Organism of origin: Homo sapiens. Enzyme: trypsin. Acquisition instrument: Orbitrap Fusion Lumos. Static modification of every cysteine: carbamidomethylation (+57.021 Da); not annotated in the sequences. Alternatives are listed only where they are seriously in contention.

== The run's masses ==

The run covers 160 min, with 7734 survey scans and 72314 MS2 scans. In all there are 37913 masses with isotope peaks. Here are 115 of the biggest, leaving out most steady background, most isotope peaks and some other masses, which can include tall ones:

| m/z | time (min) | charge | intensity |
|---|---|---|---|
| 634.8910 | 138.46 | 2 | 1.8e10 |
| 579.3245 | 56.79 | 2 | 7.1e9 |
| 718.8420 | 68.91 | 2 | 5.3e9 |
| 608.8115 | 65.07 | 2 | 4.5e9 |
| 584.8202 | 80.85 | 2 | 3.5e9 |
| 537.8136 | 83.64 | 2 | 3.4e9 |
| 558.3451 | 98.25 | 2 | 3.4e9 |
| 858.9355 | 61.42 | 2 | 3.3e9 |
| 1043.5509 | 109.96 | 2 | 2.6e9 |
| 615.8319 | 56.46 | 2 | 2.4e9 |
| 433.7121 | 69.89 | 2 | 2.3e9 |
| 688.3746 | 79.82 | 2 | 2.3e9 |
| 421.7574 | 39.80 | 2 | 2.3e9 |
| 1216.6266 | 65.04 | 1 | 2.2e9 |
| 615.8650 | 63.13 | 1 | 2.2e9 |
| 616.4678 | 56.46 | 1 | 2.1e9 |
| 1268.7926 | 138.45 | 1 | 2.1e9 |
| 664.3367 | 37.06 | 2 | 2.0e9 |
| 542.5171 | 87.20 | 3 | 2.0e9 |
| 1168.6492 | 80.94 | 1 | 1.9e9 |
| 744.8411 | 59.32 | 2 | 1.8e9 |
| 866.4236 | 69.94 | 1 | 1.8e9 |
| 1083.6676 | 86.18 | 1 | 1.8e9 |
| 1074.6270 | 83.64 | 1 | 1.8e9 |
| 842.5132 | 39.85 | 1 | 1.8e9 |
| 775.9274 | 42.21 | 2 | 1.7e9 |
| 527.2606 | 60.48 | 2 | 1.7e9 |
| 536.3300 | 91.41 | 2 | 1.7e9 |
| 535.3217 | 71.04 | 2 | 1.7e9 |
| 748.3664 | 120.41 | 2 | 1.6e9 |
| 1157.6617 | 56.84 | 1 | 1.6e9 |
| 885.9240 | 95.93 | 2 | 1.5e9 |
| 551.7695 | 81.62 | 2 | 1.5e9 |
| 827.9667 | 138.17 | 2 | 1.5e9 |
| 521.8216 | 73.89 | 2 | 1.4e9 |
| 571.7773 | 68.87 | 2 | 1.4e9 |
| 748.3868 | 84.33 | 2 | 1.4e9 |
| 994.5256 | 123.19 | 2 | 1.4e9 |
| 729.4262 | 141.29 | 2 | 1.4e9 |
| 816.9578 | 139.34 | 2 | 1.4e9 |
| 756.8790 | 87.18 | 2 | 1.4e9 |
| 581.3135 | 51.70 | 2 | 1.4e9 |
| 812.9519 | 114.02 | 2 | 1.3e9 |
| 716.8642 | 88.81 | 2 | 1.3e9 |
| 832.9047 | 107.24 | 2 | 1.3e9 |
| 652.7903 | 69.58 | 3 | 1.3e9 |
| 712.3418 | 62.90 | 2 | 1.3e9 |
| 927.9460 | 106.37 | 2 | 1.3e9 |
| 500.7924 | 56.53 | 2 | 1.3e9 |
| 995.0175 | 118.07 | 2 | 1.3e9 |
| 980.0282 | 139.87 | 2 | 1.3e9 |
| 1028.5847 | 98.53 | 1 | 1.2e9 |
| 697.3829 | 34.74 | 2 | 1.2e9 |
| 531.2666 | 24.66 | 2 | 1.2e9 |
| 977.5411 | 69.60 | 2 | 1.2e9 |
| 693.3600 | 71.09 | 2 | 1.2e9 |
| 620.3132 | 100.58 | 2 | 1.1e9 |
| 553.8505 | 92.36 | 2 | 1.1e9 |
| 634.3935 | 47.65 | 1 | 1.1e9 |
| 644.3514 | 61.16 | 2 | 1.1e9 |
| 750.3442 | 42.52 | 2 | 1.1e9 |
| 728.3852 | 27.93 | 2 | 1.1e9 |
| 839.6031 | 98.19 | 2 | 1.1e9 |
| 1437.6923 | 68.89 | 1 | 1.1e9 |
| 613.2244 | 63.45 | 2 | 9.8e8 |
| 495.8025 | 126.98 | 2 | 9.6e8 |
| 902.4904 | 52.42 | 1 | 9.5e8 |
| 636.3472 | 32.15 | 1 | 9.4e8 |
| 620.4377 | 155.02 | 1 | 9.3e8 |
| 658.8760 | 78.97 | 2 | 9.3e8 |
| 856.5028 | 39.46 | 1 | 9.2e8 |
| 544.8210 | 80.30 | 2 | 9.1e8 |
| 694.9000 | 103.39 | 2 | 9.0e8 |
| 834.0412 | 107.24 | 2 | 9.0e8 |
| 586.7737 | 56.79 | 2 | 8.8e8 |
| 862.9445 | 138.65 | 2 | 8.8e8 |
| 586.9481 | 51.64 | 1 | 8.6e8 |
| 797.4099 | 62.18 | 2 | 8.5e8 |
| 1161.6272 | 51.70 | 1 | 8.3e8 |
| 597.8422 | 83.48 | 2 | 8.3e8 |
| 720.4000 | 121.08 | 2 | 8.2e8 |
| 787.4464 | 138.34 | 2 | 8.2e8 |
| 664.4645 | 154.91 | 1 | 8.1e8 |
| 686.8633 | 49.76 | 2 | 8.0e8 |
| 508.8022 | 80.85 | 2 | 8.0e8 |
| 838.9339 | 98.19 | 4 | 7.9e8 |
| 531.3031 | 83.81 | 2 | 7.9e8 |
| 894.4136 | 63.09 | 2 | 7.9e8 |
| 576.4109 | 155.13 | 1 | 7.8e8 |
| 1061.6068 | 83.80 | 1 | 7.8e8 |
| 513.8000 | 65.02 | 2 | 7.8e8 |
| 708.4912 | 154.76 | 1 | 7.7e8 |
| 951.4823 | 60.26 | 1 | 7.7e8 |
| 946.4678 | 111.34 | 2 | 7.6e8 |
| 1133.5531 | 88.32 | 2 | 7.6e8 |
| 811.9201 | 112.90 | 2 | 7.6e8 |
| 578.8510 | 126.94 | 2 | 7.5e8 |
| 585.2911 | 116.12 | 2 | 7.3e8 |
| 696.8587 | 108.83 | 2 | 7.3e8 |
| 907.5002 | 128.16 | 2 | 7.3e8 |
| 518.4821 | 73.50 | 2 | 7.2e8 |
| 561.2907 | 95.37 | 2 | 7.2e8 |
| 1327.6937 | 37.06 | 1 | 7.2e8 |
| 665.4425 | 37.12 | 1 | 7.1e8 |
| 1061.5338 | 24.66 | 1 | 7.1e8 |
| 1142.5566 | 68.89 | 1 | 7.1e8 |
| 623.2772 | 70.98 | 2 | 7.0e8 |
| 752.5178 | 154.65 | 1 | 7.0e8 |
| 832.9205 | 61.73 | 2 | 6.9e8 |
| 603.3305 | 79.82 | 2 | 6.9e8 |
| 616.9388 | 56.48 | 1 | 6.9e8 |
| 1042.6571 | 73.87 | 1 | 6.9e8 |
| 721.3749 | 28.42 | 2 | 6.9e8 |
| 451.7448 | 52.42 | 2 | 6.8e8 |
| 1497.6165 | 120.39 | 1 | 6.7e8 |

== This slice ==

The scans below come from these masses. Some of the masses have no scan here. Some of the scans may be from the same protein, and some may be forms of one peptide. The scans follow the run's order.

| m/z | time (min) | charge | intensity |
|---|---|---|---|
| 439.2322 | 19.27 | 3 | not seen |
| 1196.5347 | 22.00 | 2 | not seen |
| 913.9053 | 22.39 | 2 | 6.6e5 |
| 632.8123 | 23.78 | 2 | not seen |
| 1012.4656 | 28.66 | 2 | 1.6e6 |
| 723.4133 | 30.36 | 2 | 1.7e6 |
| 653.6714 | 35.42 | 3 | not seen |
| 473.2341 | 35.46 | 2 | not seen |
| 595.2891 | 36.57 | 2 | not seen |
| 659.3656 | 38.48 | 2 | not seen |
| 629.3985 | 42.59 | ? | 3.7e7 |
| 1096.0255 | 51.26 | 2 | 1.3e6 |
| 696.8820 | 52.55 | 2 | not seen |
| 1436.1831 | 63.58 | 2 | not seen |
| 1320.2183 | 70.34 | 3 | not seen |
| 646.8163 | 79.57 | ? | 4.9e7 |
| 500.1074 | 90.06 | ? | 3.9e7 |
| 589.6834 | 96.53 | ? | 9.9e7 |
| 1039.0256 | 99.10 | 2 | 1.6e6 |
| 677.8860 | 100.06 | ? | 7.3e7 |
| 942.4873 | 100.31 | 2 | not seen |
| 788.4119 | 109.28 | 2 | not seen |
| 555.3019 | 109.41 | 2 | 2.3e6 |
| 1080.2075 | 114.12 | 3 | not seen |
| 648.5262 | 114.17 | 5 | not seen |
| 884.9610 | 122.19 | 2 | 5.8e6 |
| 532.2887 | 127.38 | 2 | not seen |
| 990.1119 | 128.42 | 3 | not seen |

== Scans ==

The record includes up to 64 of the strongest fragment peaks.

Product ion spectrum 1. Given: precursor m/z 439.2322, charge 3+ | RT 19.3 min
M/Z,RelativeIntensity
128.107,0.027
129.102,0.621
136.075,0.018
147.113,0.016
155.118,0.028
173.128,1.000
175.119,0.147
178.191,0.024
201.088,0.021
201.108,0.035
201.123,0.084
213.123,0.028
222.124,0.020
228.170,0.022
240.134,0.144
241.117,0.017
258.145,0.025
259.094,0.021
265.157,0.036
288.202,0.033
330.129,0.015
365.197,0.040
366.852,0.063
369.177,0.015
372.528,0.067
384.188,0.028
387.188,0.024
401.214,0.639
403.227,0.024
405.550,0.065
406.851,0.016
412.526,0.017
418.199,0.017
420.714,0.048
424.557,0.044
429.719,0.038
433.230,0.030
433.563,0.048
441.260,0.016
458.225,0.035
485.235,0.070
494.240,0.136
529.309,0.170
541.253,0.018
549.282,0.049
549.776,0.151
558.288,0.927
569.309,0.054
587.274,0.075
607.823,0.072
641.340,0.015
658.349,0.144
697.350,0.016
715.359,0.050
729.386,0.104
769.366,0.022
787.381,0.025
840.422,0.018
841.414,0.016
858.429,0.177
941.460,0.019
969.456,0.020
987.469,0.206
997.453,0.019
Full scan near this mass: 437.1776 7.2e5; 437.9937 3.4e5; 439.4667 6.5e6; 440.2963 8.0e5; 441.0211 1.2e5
Leading candidate: TVKEEAEKPER
Match confidence: almost certain
Protein: Glucosidase 2 subunit beta (PRKCSH, P14314)
Annotation:
- a2, 173.128
- y9++, 558.288
- y3, 401.214
- y8, 987.469
- y7, 858.429
- y4, 529.309
- y9-NH3++, 549.776
- y1, 175.119
- prec++, 658.349
- internal KE-H2O, 240.134
- y8++, 494.240
- y6, 729.386
- b2, 201.123
- y10++, 607.823
- y8-H2O++, 485.235
- y9+++, 372.528
- y10+++, 405.550
- y9-H2O++, 549.282
- y7-H2O++, 420.714
- y6++, 365.197
- y7++, 429.719
- y4++, 265.157
- internal KEEA, 458.225
- y3++, 201.108
- prec-H2O+++, 433.230
- y3-NH3, 384.188
- b7, 787.381
- internal KE, 258.145
- internal KEE, 387.188
- b7-H2O, 769.366
- internal VK, 228.170
- internal EA, 201.088
- internal EE, 259.094
- y8-H2O, 969.456
- y7-H2O, 840.422
- internal EEA, 330.129
- internal KEE-H2O, 369.177

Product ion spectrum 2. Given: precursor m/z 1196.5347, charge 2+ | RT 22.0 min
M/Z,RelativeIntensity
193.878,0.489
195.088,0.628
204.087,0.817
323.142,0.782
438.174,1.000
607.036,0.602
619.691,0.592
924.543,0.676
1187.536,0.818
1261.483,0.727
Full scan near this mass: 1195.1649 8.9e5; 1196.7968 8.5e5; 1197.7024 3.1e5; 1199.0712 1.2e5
Leading candidate: GHQDPSQATGTTGSSVSCTEEKK
Match confidence: about even
Protein: Protein FAM210B, mitochondrial (FAM210B, Q96KR6), if the peptide is right
Annotation:
- b4, 438.174
- prec-H2O++, 1187.536
- b3, 323.142
- b2, 195.088

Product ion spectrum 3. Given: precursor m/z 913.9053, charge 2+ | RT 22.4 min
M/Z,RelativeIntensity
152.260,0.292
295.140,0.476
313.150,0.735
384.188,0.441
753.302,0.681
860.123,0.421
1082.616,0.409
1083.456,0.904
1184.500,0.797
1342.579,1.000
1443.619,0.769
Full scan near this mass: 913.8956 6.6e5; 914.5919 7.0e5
Leading candidate: PSQATGTTGSSVSCTEEK
Match confidence: highly likely
Protein: Protein FAM210B, mitochondrial (FAM210B, Q96KR6)
Annotation:
- y13, 1342.579
- y10, 1083.456
- y11, 1184.500
- y14, 1443.619
- b3, 313.150
- y6, 753.302
- b3-H2O, 295.140
- b4, 384.188

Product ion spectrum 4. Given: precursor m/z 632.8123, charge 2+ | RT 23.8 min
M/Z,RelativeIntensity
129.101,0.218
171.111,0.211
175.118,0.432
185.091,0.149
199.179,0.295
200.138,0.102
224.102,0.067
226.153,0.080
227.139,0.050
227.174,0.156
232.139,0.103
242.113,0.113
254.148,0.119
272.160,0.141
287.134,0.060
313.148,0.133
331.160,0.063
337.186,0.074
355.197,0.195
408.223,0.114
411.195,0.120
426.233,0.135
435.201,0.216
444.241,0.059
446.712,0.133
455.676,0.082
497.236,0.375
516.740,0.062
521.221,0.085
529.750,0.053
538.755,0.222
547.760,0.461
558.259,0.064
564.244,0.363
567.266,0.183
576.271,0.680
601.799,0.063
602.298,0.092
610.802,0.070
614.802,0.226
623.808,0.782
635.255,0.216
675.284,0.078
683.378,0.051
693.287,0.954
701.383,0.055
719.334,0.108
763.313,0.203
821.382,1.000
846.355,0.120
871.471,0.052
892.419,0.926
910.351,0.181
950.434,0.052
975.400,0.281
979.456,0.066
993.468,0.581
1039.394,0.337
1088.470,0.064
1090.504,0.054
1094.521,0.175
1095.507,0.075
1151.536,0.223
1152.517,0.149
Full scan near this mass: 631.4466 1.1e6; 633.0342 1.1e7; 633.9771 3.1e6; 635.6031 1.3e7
Leading candidate: LGTTAKEEMER
Match confidence: almost certain
Protein: Succinate dehydrogenase cytochrome b560 subunit, mitochondrial (SDHC, Q99643)
Annotation:
- y6, 821.382
- y5, 693.287
- y7, 892.419
- prec-H2O++, 623.808
- y10++, 576.271
- y8, 993.468
- y9++, 547.760
- y1, 175.118
- y8++, 497.236
- y4, 564.244
- y10, 1151.536
- y9-H2O++, 538.755
- y3, 435.201
- b2, 171.111
- b4-H2O, 355.197
- y10-H2O++, 567.266
- y9, 1094.521
- b3, 272.160
- b5-H2O, 426.233
- y7++, 446.712
- y6++, 411.195
- b3-H2O, 254.148
- internal AK, 200.138
- internal GTTA, 331.160
- y2-NH3, 287.134
- b5, 444.241
- b7, 701.383
- b10, 1090.504
- b7-H2O, 683.378

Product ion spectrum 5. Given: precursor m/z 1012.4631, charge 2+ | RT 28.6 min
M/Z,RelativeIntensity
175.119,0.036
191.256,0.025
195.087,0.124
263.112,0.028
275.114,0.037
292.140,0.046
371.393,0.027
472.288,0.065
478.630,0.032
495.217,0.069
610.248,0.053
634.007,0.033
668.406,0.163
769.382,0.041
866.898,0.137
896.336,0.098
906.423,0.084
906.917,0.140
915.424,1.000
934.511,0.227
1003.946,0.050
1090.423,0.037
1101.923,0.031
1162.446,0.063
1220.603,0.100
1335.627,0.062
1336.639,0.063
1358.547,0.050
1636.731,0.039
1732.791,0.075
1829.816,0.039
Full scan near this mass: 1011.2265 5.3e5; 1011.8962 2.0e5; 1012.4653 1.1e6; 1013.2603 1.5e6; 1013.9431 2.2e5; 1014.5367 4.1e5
Leading candidate: GHPPGQDDGGGDHEPVPSLR
Match confidence: highly likely
Protein: Protein FAM8A1 (FAM8A1, Q9UBU6)
Annotation:
- y18++, 915.424
- y8, 934.511
- y6, 668.406
- y18-NH3++, 906.917
- y17++, 866.898
- b2, 195.087
- y12, 1220.603
- y18-H2O++, 906.423
- y17, 1732.791
- internal PPGQD, 495.217
- y4, 472.288
- y13 13C, 1336.639
- y13, 1335.627
- internal PPGQDD, 610.248
- prec-NH3++, 1003.946
- b3, 292.140
- b12, 1090.423
- y1, 175.119

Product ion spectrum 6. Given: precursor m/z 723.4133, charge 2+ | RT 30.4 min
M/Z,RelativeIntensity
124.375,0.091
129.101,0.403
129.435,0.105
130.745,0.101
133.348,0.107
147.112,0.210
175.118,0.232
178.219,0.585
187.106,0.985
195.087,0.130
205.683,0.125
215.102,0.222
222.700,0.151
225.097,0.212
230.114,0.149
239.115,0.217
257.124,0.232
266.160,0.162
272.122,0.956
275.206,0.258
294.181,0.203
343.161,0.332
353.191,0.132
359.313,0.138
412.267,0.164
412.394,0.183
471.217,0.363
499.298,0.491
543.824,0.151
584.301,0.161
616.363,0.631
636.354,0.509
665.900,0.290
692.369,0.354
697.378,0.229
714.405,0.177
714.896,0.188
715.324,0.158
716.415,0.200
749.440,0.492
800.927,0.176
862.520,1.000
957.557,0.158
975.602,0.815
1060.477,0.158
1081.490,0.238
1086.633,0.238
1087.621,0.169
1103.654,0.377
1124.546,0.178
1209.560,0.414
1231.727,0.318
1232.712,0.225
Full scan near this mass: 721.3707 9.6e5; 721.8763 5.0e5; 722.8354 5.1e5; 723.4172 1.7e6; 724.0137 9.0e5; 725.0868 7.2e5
Leading candidate: DVGAQILLHSHKK
Match confidence: almost certain
Protein: Cytosolic non-specific dipeptidase (CNDP2, Q96KP4)
Annotation:
- y7, 862.520
- a2, 187.106
- b3, 272.122
- y8, 975.602
- y11++, 616.363
- y5, 636.354
- y6, 749.440
- y4, 499.298
- y1-H2O, 129.101
- y9, 1103.654
- b5, 471.217
- b4, 343.161
- y11, 1231.727
- y12++, 665.900
- y2, 275.206
- y9-NH3, 1086.633
- internal GAQ, 257.124
- b7, 697.378
- b2, 215.102
- internal HS, 225.097
- y1, 147.112
- prec-NH3++, 714.896
- prec-H2O++, 714.405
- y3, 412.267
- internal HK, 266.160
- b6, 584.301
- y9-NH3++, 543.824
- internal SHK, 353.191

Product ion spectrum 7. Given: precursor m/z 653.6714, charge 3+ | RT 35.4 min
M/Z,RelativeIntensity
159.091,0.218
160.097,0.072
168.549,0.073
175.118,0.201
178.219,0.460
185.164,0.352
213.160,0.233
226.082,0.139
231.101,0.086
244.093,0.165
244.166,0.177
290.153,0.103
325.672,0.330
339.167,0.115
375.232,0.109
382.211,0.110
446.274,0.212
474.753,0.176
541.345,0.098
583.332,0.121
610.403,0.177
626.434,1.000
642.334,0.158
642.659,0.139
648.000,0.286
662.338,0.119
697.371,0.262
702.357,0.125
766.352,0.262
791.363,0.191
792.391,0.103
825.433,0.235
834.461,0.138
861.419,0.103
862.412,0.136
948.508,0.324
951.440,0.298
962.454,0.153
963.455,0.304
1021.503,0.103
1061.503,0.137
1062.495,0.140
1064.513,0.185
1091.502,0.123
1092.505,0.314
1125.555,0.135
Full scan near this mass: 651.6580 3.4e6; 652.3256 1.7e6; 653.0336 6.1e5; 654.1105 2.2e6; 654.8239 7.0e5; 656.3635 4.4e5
Leading candidate: RGEHVALANWQNHASLR
Match confidence: almost certain
Protein: Translation initiation factor eIF2B subunit delta (EIF2B4, Q9UI10)
Annotation:
- b6++, 325.672
- b9, 948.508
- prec-NH3+++, 648.000
- y6, 697.371
- y7, 825.433
- imm. W, 159.091
- y4, 446.274
- y1, 175.118
- b9++, 474.753
- b8, 834.461
- y9, 1125.555
- y5, 583.332
- b7++, 382.211
- y3, 375.232
- b5++, 290.153

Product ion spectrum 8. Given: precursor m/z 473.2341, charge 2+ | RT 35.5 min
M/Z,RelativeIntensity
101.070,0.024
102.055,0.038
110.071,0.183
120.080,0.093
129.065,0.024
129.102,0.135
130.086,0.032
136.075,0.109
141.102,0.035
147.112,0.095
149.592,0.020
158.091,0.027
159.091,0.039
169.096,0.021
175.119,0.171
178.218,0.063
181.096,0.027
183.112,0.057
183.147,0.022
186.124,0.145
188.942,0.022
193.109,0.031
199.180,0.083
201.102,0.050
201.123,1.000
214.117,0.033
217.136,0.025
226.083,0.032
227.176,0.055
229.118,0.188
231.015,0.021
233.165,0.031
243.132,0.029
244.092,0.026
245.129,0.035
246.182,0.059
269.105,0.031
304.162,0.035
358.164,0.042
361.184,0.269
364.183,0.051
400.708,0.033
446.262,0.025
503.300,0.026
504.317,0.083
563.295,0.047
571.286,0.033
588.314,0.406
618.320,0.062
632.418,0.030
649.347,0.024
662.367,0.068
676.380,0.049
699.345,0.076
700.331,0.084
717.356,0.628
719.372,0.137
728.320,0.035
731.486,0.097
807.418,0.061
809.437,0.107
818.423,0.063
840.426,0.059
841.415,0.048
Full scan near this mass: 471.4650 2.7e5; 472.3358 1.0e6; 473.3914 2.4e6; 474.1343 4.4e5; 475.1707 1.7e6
Leading candidate: DLENLGER
Match confidence: almost certain
Protein: Small ribosomal subunit protein bS6m (MRPS6, P82932)
Annotation:
- a2, 201.123
- y6, 717.356
- y5, 588.314
- y3, 361.184
- b2, 229.118
- y1, 175.119
- y6-NH3, 700.331
- y6-H2O, 699.345
- b3, 358.164
- imm. E, 102.055
- y2, 304.162
- y5-NH3, 571.286
- internal EN-H2O, 226.083
- y1-NH3, 158.091
- internal EN, 244.092

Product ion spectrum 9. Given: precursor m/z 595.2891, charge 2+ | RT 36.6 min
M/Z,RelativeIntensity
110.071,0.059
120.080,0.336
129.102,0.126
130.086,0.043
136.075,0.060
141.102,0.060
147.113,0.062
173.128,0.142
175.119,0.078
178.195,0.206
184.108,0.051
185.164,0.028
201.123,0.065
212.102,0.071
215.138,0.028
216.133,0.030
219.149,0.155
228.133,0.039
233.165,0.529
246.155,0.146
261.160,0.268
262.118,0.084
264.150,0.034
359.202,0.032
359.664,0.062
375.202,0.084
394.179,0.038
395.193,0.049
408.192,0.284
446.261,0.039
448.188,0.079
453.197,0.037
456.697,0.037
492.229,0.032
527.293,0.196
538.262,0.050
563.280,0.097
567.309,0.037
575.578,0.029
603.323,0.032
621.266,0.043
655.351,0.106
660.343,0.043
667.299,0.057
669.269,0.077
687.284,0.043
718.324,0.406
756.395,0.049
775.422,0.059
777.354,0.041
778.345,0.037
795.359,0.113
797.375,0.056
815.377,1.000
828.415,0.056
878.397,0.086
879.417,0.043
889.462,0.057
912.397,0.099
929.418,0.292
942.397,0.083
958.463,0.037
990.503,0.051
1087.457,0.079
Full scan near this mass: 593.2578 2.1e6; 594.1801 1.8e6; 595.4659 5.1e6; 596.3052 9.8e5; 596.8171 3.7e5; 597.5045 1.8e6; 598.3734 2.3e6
Leading candidate: LFNPPEESEK
Match confidence: almost certain
Protein: COX assembly mitochondrial protein 2 homolog (CMC2, Q9NRP2)
Annotation:
- y7, 815.377
- a2, 233.165
- y6, 718.324
- imm. F, 120.080
- y8, 929.418
- y7++, 408.192
- b2, 261.160
- y1-H2O, 129.102
- y8-NH3, 912.397
- b3, 375.202
- internal FN, 262.118
- internal PPEESE, 669.269
- internal NP, 212.102
- y1, 147.113
- y6++, 359.664
- internal NP-CO, 184.108
- y5, 621.266
- y1-NH3, 130.086
- y8-NH3++, 456.697
- internal PPEE, 453.197
- y4, 492.229

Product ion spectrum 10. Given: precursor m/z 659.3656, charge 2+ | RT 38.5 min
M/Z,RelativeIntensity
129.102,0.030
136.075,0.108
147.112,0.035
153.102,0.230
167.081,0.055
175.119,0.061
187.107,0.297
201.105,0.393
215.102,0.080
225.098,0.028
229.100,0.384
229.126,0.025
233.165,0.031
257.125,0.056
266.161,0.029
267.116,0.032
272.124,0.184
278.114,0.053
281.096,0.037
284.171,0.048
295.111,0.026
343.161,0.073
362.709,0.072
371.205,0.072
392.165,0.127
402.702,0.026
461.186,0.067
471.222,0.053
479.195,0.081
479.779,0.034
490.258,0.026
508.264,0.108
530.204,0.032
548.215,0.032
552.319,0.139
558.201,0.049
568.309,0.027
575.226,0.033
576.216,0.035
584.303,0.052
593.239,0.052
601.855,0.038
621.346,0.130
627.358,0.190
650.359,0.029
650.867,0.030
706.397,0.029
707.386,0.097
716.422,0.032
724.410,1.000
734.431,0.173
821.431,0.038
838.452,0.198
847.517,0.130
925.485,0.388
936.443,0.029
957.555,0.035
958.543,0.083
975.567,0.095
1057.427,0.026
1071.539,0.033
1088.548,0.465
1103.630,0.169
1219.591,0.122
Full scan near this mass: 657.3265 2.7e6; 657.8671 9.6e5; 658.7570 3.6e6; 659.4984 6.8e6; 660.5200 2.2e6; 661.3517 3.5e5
Against scan 6, this peptide measures about 128.10 Da lighter. Shared peaks include scan 6's b2, b3, b4, b5, b6 and y1. Shifted by that mass: that scan's y3 to 284.171 (y2 here), y4 to 371.205 (y3 here), y5 to 508.264 (y4 here), y6 to 621.346 (y5 here), y7 to 734.431 (y6 here).
Leading candidate: DVGAQILLHSHK
Match confidence: almost certain
Protein: Cytosolic non-specific dipeptidase (CNDP2, Q96KP4)
Annotation:
- a2, 187.107
- b3, 272.124
- y6, 734.431
- y10, 1103.630
- y10++, 552.319
- y7, 847.517
- y5, 621.346
- y4, 508.264
- y8, 975.567
- y8-NH3, 958.543
- b2, 215.102
- b4, 343.161
- y3, 371.205
- internal GAQ, 257.125
- b5, 471.222
- b6, 584.303
- y2, 284.171
- y11++, 601.855
- y8-H2O, 957.555
- y1, 147.112
- y8-NH3++, 479.779
- y6-H2O, 716.422
- y1-H2O, 129.102
- y2-H2O, 266.161
- prec-H2O++, 650.359
- y4-H2O, 490.258

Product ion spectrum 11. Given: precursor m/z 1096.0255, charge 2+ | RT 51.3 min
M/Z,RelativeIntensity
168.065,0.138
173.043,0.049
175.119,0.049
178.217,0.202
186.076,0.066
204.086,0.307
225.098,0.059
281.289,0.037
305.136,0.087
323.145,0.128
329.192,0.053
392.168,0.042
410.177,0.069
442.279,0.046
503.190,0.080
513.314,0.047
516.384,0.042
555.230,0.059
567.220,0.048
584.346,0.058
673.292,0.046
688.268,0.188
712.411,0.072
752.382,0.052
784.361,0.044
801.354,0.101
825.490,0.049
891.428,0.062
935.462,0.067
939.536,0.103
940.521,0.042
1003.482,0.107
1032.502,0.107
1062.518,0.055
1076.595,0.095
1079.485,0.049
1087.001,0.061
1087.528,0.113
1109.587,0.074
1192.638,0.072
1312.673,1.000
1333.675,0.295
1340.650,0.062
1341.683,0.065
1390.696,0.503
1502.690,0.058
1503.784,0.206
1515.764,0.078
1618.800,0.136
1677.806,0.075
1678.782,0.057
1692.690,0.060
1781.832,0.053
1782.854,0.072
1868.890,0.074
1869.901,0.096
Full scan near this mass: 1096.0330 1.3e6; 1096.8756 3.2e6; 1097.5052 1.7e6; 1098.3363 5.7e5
Leading candidate: GQHSYDLGPCHNLQAALGPR
Match confidence: almost certain
Protein: Probable palmitoyltransferase ZDHHC24 (ZDHHC24, Q6UX98)
Annotation:
- y13, 1390.696
- y12, 1333.675
- y14, 1503.784
- b6, 688.268
- y15, 1618.800
- b3, 323.145
- y18++, 1003.482
- y9, 939.536
- b7, 801.354
- y17 13C, 1869.901
- y10, 1076.595
- b3-H2O, 305.136
- internal HSYD, 503.190
- y17, 1868.890
- y7, 712.411
- b4, 410.177
- y16++, 891.428
- internal HS, 225.098
- b5-H2O, 555.230
- y6, 584.346
- y3, 329.192
- y8, 825.490
- y1, 175.119
- y5, 513.314
- y4, 442.279
- b4-H2O, 392.168

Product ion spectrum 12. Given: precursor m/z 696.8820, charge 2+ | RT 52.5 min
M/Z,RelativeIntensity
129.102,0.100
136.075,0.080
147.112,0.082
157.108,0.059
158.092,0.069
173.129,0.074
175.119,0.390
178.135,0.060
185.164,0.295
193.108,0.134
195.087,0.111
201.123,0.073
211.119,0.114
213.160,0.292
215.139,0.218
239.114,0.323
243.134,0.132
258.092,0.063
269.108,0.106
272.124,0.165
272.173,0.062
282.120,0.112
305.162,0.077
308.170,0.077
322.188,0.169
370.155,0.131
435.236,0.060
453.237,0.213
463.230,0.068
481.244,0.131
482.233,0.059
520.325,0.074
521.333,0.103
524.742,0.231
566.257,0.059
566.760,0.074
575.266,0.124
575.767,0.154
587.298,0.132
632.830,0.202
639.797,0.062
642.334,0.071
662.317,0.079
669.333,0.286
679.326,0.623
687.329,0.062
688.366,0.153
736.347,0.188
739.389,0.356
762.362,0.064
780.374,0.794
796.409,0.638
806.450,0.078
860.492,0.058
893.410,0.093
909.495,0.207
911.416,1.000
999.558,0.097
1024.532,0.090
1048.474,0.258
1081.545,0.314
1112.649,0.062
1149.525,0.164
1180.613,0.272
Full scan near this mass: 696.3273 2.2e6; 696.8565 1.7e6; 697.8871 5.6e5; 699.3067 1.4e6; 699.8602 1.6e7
Leading candidate: LVVGDLGPGGQQPR
Match confidence: almost certain
Protein: BBSome complex member BBS1 (BBS1, Q8NFJ9)
Annotation:
- y8, 796.409
- y1, 175.119
- y7, 739.389
- y11, 1081.545
- a2, 185.164
- b2, 213.160
- y12, 1180.613
- y9, 909.495
- internal VGD, 272.124
- y6, 642.334
- y1-NH3, 158.092
- y2, 272.173
- y1-H2O, 157.108
Further peaks fit a co-eluting peptide: LETHMTPEMFR (2+, m/z 696.32): b2 243.134, y2 322.188, b4 481.244, y5 679.326, y6 780.374, y7 911.416, y8 1048.474, y9 1149.525

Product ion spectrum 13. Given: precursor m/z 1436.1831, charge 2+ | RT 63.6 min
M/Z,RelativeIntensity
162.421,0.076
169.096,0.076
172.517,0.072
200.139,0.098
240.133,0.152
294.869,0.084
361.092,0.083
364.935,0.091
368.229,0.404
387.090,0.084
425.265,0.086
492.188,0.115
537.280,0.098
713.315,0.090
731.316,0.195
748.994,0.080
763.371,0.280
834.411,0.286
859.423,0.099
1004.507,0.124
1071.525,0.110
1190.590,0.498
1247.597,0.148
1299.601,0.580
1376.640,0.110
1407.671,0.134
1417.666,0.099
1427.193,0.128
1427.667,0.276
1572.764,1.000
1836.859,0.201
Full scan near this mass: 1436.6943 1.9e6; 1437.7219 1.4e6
Leading candidate: STSSEPAAKPEVDPVENEAVAPEFTNR
Match confidence: highly likely
Protein: Large ribosomal subunit protein uL18m (MRPL18, Q9H0U6)
Annotation:
- y14, 1572.764
- b13, 1299.601
- y22++, 1190.590
- internal PAAK, 368.229
- y7, 834.411
- y6, 763.371
- prec-NH3++, 1427.667
- b8, 731.316
- internal PAA, 240.133
- y11, 1247.597
- prec-H2O++, 1427.193
- y9, 1004.507
- b5, 492.188
- y12, 1376.640
- b9, 859.423
- y4, 537.280
- internal AK, 200.139
- b8-H2O, 713.315
- internal PA, 169.096

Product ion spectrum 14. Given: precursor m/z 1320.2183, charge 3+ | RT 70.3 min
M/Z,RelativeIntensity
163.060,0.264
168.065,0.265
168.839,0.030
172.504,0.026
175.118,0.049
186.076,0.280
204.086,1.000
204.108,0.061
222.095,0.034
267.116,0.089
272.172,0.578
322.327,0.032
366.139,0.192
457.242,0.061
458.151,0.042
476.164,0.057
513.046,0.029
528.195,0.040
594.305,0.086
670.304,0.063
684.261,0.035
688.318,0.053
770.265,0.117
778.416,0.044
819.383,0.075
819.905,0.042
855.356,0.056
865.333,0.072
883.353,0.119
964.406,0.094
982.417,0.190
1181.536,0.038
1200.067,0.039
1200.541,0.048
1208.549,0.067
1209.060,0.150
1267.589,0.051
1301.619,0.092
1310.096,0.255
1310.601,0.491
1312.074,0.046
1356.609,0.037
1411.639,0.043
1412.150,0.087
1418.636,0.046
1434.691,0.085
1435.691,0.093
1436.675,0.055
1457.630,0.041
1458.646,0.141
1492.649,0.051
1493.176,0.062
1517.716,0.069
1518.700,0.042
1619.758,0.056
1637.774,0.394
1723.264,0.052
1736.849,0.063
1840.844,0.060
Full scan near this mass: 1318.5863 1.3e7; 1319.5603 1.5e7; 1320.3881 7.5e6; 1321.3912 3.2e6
Leading candidate: MYSEGSDIVPQSN(HexNAc2Hex7)ETALHYFK as its M+2 isotope
Match confidence: highly likely
Protein: Protein sel-1 homolog 1 (SEL1L, Q9UBV2)
Annotation:
- oxonium HexNAc, 204.086
- Y1++ 13C, 1310.601
- oxonium HexNAc-H2O, 186.076
- oxonium HexNAc-2H2O, 168.065
- Y1++, 1310.096
- oxonium HexHexNAc, 366.139
- b9, 982.417
- Y0++ 13C, 1209.060
- b8, 883.353
- b7, 770.265
- b9-H2O, 964.406
- y12 13C, 1435.691
- a2, 267.116
- Y2++ 13C, 1412.150
- y4, 594.305
- y12, 1434.691
- b8-H2O, 865.333
- Y0++, 1208.549
- y3, 457.242
- a8, 855.356
- Y3++, 1492.649
- y6, 778.416
- Y2++, 1411.639
- oxonium Hex2HexNAc, 528.195

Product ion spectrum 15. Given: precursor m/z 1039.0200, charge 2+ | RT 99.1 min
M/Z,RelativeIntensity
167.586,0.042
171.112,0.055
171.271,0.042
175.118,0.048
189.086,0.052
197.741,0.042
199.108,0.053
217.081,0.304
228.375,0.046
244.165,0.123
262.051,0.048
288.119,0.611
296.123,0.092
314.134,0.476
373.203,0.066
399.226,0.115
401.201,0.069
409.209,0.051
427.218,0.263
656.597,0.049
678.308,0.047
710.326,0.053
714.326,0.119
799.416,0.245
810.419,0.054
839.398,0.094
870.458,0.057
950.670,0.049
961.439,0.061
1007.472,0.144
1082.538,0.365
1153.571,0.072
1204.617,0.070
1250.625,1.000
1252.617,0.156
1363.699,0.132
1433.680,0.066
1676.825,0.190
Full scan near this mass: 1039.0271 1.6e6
Leading candidate: SEALPTDLPAPS(fo)APDLTEPK
Match confidence: highly likely
Protein: Glucosidase 2 subunit beta (PRKCSH, P14314)
Annotation:
- y12, 1250.625
- b3, 288.119
- internal PTD, 314.134
- y10, 1082.538
- b2, 217.081
- internal LPTD, 427.218
- y7, 799.416
- y16, 1676.825
- y13, 1363.699
- y2, 244.165
- b7, 714.326
- internal PTD-H2O, 296.123
- y11, 1153.571
- b4, 401.201
- y3, 373.203
- y8, 870.458
- internal PT-CO, 171.112
- internal PT, 199.108
- a2, 189.086

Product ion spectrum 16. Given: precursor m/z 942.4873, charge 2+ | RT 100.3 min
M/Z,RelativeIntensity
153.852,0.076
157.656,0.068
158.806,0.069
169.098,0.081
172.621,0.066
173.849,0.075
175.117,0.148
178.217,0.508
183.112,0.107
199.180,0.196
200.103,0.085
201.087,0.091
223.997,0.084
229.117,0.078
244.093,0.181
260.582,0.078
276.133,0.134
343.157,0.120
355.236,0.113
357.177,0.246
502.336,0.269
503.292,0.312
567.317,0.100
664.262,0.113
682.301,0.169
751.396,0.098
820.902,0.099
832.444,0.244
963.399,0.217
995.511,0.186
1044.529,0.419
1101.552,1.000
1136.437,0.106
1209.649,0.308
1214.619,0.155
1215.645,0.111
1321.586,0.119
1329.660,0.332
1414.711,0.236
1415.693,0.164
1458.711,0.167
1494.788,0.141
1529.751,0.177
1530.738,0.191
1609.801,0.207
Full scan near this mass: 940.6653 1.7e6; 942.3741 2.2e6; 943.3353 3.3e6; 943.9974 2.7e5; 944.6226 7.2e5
Leading candidate: LLQAEDLGPDTLDSLQR
Match confidence: almost certain
Protein: AP-5 complex subunit zeta-1 (AP5Z1, O43299)
Annotation:
- y10, 1101.552
- y9, 1044.529
- y12, 1329.660
- y4, 503.292
- y7, 832.444
- a2, 199.180
- y14, 1529.751
- y13, 1458.711
- y11, 1214.619
- y1, 175.117
- b3, 355.236
- y15-NH3++, 820.902
- internal AE, 201.087
- internal QA, 200.103
- internal DL, 229.117

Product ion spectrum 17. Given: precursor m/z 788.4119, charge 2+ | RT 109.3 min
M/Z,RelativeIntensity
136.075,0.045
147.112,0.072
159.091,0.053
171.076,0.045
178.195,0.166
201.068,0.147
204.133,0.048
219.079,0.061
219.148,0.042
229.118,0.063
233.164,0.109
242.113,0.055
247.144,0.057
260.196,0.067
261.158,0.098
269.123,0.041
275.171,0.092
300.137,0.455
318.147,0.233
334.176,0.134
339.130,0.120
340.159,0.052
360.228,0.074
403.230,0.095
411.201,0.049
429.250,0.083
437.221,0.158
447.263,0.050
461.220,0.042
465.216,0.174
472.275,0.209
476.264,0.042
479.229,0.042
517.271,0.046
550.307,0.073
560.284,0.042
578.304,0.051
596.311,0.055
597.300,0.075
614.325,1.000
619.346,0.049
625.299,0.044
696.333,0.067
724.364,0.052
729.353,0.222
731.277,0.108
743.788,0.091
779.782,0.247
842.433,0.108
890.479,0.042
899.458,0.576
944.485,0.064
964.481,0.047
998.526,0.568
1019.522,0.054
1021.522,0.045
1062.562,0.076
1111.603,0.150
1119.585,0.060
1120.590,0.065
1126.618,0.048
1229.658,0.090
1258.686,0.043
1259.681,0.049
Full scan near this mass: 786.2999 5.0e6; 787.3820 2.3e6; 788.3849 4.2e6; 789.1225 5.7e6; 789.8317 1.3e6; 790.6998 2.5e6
Leading candidate: MSVFIVGIDPNGAAGK
Match confidence: almost certain
Protein: Multiple PDZ domain protein (MPDZ, O75970)
Annotation:
- y7, 614.325
- y10, 899.458
- y11, 998.526
- b3-H2O, 300.137
- b3, 318.147
- y8, 729.353
- b4, 465.216
- a4, 437.221
- y12, 1111.603
- b2-H2O, 201.068
- internal SVF, 334.176
- internal FI-CO, 233.164
- y9, 842.433
- internal FI, 261.158
- y5, 403.230
- y3, 275.171
- y7-NH3, 597.300
- internal VFI, 360.228
- a5, 550.307
- y1, 147.112
- b9-H2O, 944.485
- internal ID, 229.118
- b2, 219.079
- internal VF, 247.144
- internal PNGA, 340.159
- b5, 578.304
- internal PNGAA, 411.201
- y13 13C, 1259.681
- y2, 204.133
- y6, 517.271
- y13, 1258.686
- b5-H2O, 560.284
- internal VF-CO, 219.148
- internal PNG, 269.123

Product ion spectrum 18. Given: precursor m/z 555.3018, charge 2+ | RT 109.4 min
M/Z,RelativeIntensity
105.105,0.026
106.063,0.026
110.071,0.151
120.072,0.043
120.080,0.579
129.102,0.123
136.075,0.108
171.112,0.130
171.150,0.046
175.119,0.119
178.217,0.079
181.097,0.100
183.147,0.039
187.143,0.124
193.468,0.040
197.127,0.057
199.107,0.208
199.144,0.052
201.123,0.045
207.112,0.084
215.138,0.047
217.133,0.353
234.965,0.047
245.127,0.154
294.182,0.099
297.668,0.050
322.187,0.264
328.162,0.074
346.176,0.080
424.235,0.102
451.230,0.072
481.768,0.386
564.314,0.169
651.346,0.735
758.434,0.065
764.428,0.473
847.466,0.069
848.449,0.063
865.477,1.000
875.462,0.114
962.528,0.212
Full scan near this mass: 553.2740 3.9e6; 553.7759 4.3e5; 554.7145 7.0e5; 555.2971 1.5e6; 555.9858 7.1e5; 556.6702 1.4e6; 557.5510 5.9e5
Leading candidate: FPTISLEFR
Match confidence: almost certain
Protein: Squalene synthase (FDFT1, P37268)
Annotation:
- y7, 865.477
- y5, 651.346
- imm. F, 120.080
- y6, 764.428
- y8++, 481.768
- a2, 217.133
- y2, 322.187
- y8, 962.528
- internal PT, 199.107
- y4, 564.314
- b2, 245.127
- internal PT-CO, 171.112
- internal TI-CO, 187.143
- y1, 175.119
- y7-H2O++, 424.235
- internal PT-H2O, 181.097
- b3, 346.176
- b3-H2O, 328.162
- y3, 451.230
- y7-H2O, 847.466
- y7-NH3, 848.449
- internal TI-H2O, 197.127
- internal TI, 215.138
- internal IS, 201.123

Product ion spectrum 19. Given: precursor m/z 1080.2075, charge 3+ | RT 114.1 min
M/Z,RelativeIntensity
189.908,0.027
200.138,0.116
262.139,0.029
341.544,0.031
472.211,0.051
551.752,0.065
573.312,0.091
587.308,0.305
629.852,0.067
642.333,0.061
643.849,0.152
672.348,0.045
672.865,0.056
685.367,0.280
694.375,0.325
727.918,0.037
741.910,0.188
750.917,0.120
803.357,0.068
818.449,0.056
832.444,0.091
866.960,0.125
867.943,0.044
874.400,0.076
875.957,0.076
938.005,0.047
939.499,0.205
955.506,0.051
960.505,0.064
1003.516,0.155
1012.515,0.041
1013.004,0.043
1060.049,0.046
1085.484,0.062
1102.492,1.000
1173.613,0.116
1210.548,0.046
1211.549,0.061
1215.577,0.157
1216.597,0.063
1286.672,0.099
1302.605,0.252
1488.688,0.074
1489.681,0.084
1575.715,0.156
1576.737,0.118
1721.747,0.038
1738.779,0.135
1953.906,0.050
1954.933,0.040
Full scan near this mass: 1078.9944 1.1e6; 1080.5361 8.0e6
Leading candidate: NIGSNRPLSPHITIYSWSLPMAMSICHR
Match confidence: almost certain
Protein: Succinate dehydrogenase cytochrome b560 subunit, mitochondrial (SDHC, Q99643)
Annotation:
- y9, 1102.492
- b13++, 694.375
- b11++, 587.308
- b13-H2O++, 685.367
- y11, 1302.605
- b9, 939.499
- b14-H2O++, 741.910
- y10, 1215.577
- y13, 1575.715
- b18-H2O++, 1003.516
- b12++, 643.849
- y14, 1738.779
- b16-H2O++, 866.960
- b14++, 750.917
- a2, 200.138
- b11, 1173.613
- b15++, 832.444
- y12 13C, 1489.681
- b16++, 875.957
- y7, 874.400
- y12, 1488.688
- y6, 803.357
- y9++, 551.752
- b6, 642.333
- y3, 472.211
- b19-H2O++, 1060.049
- b18++, 1012.515
- y14-NH3, 1721.747

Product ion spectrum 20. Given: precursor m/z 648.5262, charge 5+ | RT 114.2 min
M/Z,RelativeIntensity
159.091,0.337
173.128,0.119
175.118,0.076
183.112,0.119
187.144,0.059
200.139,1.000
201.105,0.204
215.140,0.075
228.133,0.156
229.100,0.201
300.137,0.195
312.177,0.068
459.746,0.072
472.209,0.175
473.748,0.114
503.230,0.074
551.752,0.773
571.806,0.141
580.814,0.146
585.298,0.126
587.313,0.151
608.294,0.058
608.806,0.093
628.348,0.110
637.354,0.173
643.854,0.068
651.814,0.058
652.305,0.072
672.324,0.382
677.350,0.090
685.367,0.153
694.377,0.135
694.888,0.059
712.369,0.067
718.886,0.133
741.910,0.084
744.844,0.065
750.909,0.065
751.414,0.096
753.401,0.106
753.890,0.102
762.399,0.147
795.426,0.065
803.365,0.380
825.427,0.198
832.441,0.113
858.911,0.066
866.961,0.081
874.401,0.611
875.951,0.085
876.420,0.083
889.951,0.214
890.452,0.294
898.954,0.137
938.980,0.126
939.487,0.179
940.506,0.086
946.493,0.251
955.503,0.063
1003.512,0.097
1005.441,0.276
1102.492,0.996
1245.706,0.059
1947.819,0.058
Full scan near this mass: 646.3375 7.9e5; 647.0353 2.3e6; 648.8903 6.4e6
The same neutral mass as scan 19, at another charge and at about the same time. Shared peaks include that scan's b14++, b15++, b16++, y3, y6, y7, y9 and y9++.
Leading candidate: NIGSNRPLSPHITIYSWSLPMAMSICHR
Match confidence: almost certain
Protein: Succinate dehydrogenase cytochrome b560 subunit, mitochondrial (SDHC, Q99643)
Annotation:
- a2, 200.139
- y9, 1102.492
- y9++, 551.752
- y7, 874.401
- y5, 672.324
- y6, 803.365
- imm. W, 159.091
- y8, 1005.441
- internal PM-CO, 201.105
- internal PM, 229.100
- internal PMA, 300.137
- b9, 939.487
- y3, 472.209
- b2, 228.133
- b13-H2O++, 685.367
- b11++, 587.313
- b13++, 694.377
- y4, 585.298
- b15++, 832.441
- b18-H2O++, 1003.512
- b14++ 13C, 751.414
- b16++, 875.951
- b14-H2O++, 741.910
- b16-H2O++, 866.961
- y1, 175.118
- internal IT, 215.140
- y8++, 503.230
- y2, 312.177
- b12++, 643.854
- y12++, 744.844
- b14++, 750.909
- internal IT-CO, 187.144
- y10++, 608.294
- y11++, 651.814

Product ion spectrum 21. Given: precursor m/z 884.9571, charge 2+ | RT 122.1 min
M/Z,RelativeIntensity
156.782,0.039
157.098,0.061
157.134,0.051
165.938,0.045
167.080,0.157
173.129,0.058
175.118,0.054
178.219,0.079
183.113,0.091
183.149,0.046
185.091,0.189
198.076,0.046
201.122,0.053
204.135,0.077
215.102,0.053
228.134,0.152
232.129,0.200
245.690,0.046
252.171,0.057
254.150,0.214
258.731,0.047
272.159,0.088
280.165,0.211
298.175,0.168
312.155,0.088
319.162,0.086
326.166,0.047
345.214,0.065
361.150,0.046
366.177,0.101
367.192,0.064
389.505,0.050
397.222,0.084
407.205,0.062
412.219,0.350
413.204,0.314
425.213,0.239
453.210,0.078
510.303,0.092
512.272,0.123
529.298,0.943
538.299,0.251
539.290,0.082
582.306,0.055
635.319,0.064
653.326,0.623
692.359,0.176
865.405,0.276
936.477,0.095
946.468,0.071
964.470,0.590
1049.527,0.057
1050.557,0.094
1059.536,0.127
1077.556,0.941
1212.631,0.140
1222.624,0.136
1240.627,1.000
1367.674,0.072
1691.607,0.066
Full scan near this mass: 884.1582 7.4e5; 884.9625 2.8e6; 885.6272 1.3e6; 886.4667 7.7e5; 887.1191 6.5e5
Leading candidate: SLSHIDPDVLYPSLNV
Match confidence: almost certain
Protein: Alpha-1,3/1,6-mannosyltransferase ALG2 (ALG2, Q9H553)
Annotation:
- b11, 1240.627
- y5, 529.298
- b10, 1077.556
- b6, 653.326
- b9, 964.470
- internal PSLN, 412.219
- b8, 865.405
- b5, 538.299
- b4, 425.213
- internal PSL-H2O, 280.165
- y2, 232.129
- internal PS, 185.091
- y6, 692.359
- internal PSL, 298.175
- internal PS-H2O, 167.080
- internal LN, 228.134
- a11, 1212.631
- b11-H2O, 1222.624
- b10-H2O, 1059.536
- y5-NH3, 512.272
- internal HID, 366.177
- a9, 936.477
- a5, 510.303
- b2-H2O, 183.113
- internal PDV, 312.155
- a4, 397.222
- b10++, 539.290
- internal SHID, 453.210
- b9-H2O, 946.468
- y3, 345.214
- b6-H2O, 635.319
- b4-H2O, 407.205
- internal PS-CO, 157.098
- a2, 173.129
- b2, 201.122
- y2-NH3, 215.102

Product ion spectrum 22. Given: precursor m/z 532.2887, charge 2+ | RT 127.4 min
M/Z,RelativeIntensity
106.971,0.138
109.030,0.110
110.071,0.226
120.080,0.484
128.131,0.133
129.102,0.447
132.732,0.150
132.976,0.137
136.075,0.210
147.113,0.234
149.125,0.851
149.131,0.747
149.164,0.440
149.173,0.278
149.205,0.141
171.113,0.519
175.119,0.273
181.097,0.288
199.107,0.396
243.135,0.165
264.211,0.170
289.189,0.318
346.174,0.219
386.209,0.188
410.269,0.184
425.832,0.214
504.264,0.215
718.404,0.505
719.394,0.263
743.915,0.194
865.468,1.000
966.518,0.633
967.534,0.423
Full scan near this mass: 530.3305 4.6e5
Leading candidate: PTFWPLFR
Match confidence: almost certain
Protein: Cullin-9 (CUL9, Q8IWT3)
Annotation:
- y6, 865.468
- y7, 966.518
- a2, 171.113
- y5, 718.404
- imm. F, 120.080
- b2, 199.107
- b2-H2O, 181.097
- y1, 175.119
- b3, 346.174

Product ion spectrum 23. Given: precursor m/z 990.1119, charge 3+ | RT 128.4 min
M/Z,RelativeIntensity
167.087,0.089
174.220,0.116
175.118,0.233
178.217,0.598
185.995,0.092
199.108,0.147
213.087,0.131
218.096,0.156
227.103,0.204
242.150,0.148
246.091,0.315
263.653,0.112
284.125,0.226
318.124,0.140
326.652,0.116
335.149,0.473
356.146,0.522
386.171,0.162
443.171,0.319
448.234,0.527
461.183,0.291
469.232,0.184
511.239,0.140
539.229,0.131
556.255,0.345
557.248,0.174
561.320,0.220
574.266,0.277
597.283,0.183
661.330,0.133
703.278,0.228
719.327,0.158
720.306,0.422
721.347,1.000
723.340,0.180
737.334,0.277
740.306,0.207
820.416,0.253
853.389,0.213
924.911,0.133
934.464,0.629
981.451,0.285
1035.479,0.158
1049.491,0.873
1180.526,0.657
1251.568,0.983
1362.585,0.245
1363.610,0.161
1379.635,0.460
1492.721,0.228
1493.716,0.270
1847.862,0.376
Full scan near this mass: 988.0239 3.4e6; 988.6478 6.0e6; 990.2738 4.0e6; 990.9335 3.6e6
Leading candidate: NMNTLYPDATPEELQAMDNVCIICR
Match confidence: almost certain
Protein: E3 ubiquitin-protein ligase synoviolin (SYVN1, Q86TM6)
Annotation:
- y5, 721.347
- y10, 1251.568
- y8, 1049.491
- y9, 1180.526
- y7, 934.464
- y3, 448.234
- internal PEE, 356.146
- y2, 335.149
- y11, 1379.635
- b6-NH3, 720.306
- y15, 1847.862
- b5-H2O, 556.255
- b4-H2O, 443.171
- b2, 246.091
- b4, 461.183
- b6, 737.334
- b5, 574.266
- y12 13C, 1493.716
- y6, 820.416
- y11-NH3, 1362.585
- y1, 175.118
- y12, 1492.721
- internal PDA, 284.125
- y4, 561.320
- internal PE, 227.103
- internal PEEL, 469.232
- b5-NH3, 557.248
- b6-H2O, 719.327
- a2, 218.096
- internal LQ, 242.150
- internal TP, 199.108
- y2-NH3, 318.124
- internal PD, 213.087

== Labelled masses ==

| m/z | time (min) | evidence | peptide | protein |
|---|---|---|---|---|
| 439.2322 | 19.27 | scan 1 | TVKEEAEKPER | PRKCSH |
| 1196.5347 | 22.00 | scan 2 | GHQDPSQATGTTGSSVSCTEEKK (uncertain) | FAM210B, if the peptide is right |
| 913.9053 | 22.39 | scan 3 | PSQATGTTGSSVSCTEEK | FAM210B |
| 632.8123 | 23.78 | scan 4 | LGTTAKEEMER | SDHC |
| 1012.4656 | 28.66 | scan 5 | GHPPGQDDGGGDHEPVPSLR | FAM8A1 |
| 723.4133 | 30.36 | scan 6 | DVGAQILLHSHKK | CNDP2 |
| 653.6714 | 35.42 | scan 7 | RGEHVALANWQNHASLR | EIF2B4 |
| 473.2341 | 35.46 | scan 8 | DLENLGER | MRPS6 |
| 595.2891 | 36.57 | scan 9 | LFNPPEESEK | CMC2 |
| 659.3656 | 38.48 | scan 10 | DVGAQILLHSHK | CNDP2 |
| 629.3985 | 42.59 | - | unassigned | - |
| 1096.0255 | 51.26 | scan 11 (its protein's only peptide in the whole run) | GQHSYDLGPCHNLQAALGPR | ZDHHC24 (rests on one peptide) |
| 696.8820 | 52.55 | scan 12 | LVVGDLGPGGQQPR | BBS1 |
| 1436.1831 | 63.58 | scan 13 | STSSEPAAKPEVDPVENEAVAPEFTNR | MRPL18 |
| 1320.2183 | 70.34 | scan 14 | MYSEGSDIVPQSN(HexNAc2Hex7)ETALHYFK as its M+2 isotope | SEL1L |
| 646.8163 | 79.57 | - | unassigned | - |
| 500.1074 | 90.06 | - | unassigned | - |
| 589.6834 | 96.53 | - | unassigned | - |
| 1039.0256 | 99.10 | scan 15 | SEALPTDLPAPS(fo)APDLTEPK | PRKCSH |
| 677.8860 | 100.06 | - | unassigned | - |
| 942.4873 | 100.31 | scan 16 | LLQAEDLGPDTLDSLQR | AP5Z1 |
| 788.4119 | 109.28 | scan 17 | MSVFIVGIDPNGAAGK | MPDZ |
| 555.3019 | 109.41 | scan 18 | FPTISLEFR | FDFT1 |
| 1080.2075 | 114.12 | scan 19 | NIGSNRPLSPHITIYSWSLPMAMSICHR | SDHC |
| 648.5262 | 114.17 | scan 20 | NIGSNRPLSPHITIYSWSLPMAMSICHR | SDHC |
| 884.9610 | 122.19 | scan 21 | SLSHIDPDVLYPSLNV | ALG2 |
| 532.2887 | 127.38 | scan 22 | PTFWPLFR | CUL9 |
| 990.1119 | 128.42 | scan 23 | NMNTLYPDATPEELQAMDNVCIICR | SYVN1 |

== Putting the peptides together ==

- Scans 1 and 15: 2 peptides of Glucosidase 2 subunit beta (PRKCSH, P14314). These scans cover residues 178-188 and 282-301 of its 528 residues.
- Scans 4, 19 and 20: 2 peptides of Succinate dehydrogenase cytochrome b560 subunit, mitochondrial (SDHC, Q99643). These scans cover residues 30-40 and 45-72 of its 169 residues.
- Scans 6 and 10: 2 peptides of Cytosolic non-specific dipeptidase (CNDP2, Q96KP4). These scans cover residues 290-302 of its 475 residues.